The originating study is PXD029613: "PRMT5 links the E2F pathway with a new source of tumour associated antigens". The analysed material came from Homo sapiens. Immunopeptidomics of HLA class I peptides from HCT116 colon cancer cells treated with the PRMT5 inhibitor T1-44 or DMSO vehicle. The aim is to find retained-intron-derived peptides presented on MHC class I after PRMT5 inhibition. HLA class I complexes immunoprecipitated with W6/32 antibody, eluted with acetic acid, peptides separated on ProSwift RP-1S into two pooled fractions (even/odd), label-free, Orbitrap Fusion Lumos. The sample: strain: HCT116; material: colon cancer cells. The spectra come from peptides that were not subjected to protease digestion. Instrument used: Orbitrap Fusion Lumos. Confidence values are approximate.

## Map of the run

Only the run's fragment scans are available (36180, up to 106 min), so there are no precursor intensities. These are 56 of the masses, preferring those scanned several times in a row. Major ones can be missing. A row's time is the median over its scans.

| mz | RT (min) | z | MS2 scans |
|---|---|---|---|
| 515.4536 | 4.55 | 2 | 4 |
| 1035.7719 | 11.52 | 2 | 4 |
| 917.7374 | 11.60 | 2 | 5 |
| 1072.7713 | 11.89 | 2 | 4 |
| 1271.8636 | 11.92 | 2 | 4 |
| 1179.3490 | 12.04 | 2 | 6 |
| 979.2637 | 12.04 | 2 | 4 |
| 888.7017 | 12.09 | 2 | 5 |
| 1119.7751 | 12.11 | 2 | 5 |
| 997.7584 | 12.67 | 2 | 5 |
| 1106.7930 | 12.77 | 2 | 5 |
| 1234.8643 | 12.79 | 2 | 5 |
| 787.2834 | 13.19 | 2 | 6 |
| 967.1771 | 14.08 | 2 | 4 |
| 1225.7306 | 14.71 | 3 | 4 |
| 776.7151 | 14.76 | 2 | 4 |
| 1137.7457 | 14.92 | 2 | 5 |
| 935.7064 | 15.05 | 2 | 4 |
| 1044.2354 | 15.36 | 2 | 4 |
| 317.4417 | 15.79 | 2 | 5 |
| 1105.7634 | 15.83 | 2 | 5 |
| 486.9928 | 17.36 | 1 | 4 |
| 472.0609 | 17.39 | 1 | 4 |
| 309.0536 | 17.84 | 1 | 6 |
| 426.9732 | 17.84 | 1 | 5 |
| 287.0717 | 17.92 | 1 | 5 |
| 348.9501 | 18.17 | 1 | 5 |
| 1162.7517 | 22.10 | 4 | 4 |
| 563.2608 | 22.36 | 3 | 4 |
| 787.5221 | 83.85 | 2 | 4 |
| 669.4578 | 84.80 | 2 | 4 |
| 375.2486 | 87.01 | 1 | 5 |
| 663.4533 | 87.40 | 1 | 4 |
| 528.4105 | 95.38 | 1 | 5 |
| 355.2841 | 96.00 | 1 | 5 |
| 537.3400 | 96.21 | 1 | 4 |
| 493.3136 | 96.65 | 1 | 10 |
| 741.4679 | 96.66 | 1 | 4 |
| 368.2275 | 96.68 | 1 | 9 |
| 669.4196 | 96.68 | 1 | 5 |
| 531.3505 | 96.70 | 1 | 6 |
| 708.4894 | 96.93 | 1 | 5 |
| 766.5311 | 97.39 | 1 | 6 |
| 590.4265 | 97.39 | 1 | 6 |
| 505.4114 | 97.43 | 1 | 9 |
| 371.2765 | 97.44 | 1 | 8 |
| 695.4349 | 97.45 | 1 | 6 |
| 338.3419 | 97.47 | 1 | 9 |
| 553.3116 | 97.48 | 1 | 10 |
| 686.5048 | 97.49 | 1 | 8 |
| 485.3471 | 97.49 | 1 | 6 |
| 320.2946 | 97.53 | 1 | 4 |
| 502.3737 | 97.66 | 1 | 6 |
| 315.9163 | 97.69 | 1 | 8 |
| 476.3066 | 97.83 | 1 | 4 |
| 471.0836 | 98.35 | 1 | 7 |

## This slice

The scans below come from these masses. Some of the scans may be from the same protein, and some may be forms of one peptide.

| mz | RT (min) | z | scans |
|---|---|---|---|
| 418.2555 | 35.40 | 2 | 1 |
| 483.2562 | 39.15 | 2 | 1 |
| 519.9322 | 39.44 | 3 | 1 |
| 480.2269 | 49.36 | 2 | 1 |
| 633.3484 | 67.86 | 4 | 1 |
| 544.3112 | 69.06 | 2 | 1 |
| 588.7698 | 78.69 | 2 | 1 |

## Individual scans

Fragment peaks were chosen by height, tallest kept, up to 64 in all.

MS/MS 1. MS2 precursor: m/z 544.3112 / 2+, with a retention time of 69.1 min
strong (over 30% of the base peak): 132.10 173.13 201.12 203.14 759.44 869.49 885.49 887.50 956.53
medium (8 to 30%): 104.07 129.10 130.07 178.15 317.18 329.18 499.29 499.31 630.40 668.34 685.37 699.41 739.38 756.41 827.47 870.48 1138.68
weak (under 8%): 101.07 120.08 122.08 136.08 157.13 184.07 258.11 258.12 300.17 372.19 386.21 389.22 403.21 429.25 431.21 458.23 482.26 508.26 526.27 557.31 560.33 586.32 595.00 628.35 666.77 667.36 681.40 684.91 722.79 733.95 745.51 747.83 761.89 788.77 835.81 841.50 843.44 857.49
Candidates, best first: {"SLQEKLWAI": 0.99}
Matched peaks: 101.07 is Imm-Q | 132.10 is y(1) | 173.13 is a(2) | 201.12 is b(2) | 203.14 is y(2) | 258.11 is internal-QE | 258.12 is internal-WA | 300.17 is internal-LW | 329.18 is b(3) | 386.21 is internal-QEK | 389.22 is y(3) | 458.23 is b(4) | 499.29 is internal-LQEK | 499.31 is internal-KLWA | 557.31 is internal-EKLW | 586.32 is b(5) | 630.40 is y(5) | 681.40 is b(6)-H2O | 699.41 is b(6) | 759.44 is y(6) | 857.49 is a(7) | 869.49 is y(7)-H2O | 870.48 is y(7)-NH3 | 885.49 is b(7) | 887.50 is y(7) | 956.53 is b(8)

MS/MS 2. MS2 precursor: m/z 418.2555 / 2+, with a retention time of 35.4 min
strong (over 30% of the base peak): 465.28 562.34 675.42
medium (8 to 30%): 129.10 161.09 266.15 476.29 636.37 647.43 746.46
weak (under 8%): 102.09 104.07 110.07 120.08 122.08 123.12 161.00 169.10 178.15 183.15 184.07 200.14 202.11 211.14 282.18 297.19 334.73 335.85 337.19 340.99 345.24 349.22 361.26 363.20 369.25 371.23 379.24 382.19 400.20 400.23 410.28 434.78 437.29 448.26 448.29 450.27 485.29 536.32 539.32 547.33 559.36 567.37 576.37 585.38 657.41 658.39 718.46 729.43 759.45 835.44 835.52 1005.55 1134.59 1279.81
Candidates, best first: {"KAPPAPLAA": 0.99}
Matched peaks: 161.09 is y(2) | 169.10 is internal-AP | 183.15 is internal-PL-CO | 200.14 is b(2) | 211.14 is internal-PL | 266.15 is internal-APP | 282.18 is internal-APL | 297.19 is b(3) | 337.19 is internal-APPA | 363.20 is internal-PPAP | 371.23 is y(4) | 379.24 is internal-PAPL | 437.29 is a(5) | 448.26 is b(5)-NH3 | 450.27 is internal-PAPLA | 465.28 is b(5) | 476.29 is internal-PPAPL | 539.32 is y(6) | 547.33 is internal-PPAPLA | 562.34 is b(6) | 636.37 is y(7) | 647.43 is a(7) | 657.41 is b(7)-H2O | 658.39 is b(7)-NH3 | 675.42 is b(7) | 718.46 is a(8) | 729.43 is b(8)-NH3 | 746.46 is b(8)

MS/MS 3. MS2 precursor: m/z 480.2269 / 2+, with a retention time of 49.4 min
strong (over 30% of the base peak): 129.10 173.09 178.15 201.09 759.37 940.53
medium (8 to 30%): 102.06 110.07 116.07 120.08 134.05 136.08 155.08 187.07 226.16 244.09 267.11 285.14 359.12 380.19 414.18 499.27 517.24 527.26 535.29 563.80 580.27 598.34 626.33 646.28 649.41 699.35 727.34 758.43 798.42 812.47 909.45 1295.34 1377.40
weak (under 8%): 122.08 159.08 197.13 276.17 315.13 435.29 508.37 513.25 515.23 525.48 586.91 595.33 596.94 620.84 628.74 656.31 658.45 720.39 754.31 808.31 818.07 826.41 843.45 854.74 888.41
Candidates, best first: {"AEIEHFVD": 0.99}
Matched peaks: 102.06 is Imm-E | 110.07 is Imm-H | 120.08 is Imm-F | 134.05 is y(1) | 173.09 is a(2) | 201.09 is b(2) | 380.19 is internal-IEH | 414.18 is internal-EHF | 513.25 is internal-EHFV | 517.24 is y(4) | 527.26 is internal-IEHF | 580.27 is b(5) | 646.28 is y(5) | 699.35 is a(6) | 727.34 is b(6) | 759.37 is y(6) | 798.42 is a(7) | 826.41 is b(7) | 888.41 is y(7)

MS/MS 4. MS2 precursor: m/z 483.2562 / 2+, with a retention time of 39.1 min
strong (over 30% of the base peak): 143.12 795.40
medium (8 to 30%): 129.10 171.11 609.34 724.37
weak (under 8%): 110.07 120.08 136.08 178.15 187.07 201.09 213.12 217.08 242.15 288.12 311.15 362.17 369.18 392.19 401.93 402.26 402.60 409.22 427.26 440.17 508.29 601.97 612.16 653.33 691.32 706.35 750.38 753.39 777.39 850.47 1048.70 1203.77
Candidates, best first: {"AVADTVYRA": 0.99}
Matched peaks: 136.08 is Imm-Y | 143.12 is a(2) | 171.11 is b(2) | 187.07 is internal-AD | 217.08 is internal-DT | 242.15 is b(3) | 288.12 is internal-ADT | 392.19 is y(3)-NH3 | 409.22 is y(3) | 508.29 is y(4) | 609.34 is y(5) | 706.35 is y(6)-H2O | 724.37 is y(6) | 777.39 is y(7)-H2O | 795.40 is y(7)

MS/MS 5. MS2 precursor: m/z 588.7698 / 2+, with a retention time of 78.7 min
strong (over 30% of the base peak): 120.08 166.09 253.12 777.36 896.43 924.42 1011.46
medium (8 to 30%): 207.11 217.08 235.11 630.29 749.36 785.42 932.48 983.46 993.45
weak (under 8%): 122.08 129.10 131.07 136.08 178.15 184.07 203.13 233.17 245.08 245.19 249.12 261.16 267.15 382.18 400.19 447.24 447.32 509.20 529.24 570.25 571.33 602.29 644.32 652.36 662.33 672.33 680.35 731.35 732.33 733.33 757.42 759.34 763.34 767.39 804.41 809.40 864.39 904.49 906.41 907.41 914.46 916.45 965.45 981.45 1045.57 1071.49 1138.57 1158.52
Candidates, best first: {"DEQRTFFSF": 0.99}
Matched peaks: 120.08 is Imm-F | 166.09 is y(1) | 217.08 is a(2) | 235.11 is y(2)-H2O | 245.08 is b(2) | 249.12 is internal-TF | 253.12 is y(2) | 382.18 is y(3)-H2O | 400.19 is y(3) | 529.24 is b(4) | 602.29 is a(5) | 630.29 is b(5) | 749.36 is a(6) | 759.34 is b(6)-H2O | 777.36 is b(6) | 804.41 is y(6) | 896.43 is a(7) | 906.41 is b(7)-H2O | 907.41 is b(7)-NH3 | 914.46 is y(7)-H2O | 924.42 is b(7) | 983.46 is a(8) | 993.45 is b(8)-H2O | 1011.46 is b(8)

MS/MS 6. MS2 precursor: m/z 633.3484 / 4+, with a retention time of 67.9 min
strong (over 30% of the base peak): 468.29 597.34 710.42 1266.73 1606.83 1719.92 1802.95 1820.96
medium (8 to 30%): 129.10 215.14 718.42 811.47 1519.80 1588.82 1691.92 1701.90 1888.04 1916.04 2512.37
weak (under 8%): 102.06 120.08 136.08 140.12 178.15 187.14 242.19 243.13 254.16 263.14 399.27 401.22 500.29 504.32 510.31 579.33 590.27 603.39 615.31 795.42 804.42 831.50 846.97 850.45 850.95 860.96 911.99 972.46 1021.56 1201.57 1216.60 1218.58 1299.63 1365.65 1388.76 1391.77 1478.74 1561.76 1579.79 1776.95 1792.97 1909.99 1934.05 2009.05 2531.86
Candidates, best first: {"KIYVVDLSNERAMSLTIEPRPV": 0.99}
Matched peaks: 102.06 is Imm-E | 136.08 is Imm-Y | 215.14 is y(2) | 242.19 is b(2) | 243.13 is internal-IE | 254.16 is internal-PR | 263.14 is internal-YV | 468.29 is y(4) | 504.32 is b(4) | 579.33 is y(5)-H2O | 597.34 is y(5) | 603.39 is b(5) | 710.42 is y(6) | 718.42 is b(6) | 811.47 is y(7) | 831.50 is b(7) | 850.45 is y(15)^2 | 850.95 is y(15)^2+i | 1388.76 is b(12) | 1519.80 is b(13) | 1588.82 is b(14)-H2O | 1606.83 is b(14) | 1691.92 is a(15) | 1701.90 is b(15)-H2O | 1719.92 is b(15) | 1792.97 is a(16) | 1802.95 is b(16)-H2O | 1820.96 is b(16) | 1909.99 is y(17)-H2O | 1916.04 is b(17)-H2O | 1934.05 is b(17) | 2009.05 is y(18)-H2O

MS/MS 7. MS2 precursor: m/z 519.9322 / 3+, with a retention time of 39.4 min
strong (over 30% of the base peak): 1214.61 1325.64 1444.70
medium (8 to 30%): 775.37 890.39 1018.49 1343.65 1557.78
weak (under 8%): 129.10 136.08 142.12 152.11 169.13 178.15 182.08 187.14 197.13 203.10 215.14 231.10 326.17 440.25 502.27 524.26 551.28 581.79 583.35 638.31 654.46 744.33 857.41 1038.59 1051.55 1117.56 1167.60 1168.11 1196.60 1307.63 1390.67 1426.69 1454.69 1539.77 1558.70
Candidates, best first: {"LTEPVKDHNWRY": 0.99}
Matched peaks: 136.08 is Imm-Y | 182.08 is y(1) | 187.14 is a(2) | 197.13 is b(2)-H2O | 203.10 is internal-TE-CO | 215.14 is b(2) | 231.10 is internal-TE | 326.17 is b(3)-H2O | 440.25 is internal-PVKD | 524.26 is y(3) | 638.31 is y(4) | 775.37 is y(5) | 890.39 is y(6) | 1018.49 is y(7) | 1117.56 is y(8) | 1196.60 is y(9)-H2O | 1214.61 is y(9) | 1325.64 is y(10)-H2O | 1343.65 is y(10) | 1426.69 is y(11)-H2O | 1444.70 is y(11) | 1557.78 is precursor

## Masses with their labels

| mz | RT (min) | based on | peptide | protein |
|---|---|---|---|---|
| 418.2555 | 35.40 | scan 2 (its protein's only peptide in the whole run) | KAPPAPLAA | LEMD3 (rests on one peptide) |
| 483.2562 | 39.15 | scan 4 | AVADTVYRA | MYO1C |
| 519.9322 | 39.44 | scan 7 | LTEPVKDHNWRY | TRIM16 |
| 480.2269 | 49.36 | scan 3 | AEIEHFVD | GARS1 |
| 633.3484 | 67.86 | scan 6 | KIYVVDLSNERAMSLTIEPRPV | CDCP1 |
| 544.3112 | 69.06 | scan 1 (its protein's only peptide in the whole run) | SLQEKLWAI | PXMP4 (rests on one peptide) |
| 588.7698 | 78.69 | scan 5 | DEQRTFFSF | GARS1 |

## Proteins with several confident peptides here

- Scans 3 and 5: 2 peptides of Glycine--tRNA ligase (GARS1, P41250). These scans cover residues 349-356 and 599-607 of its 739 residues.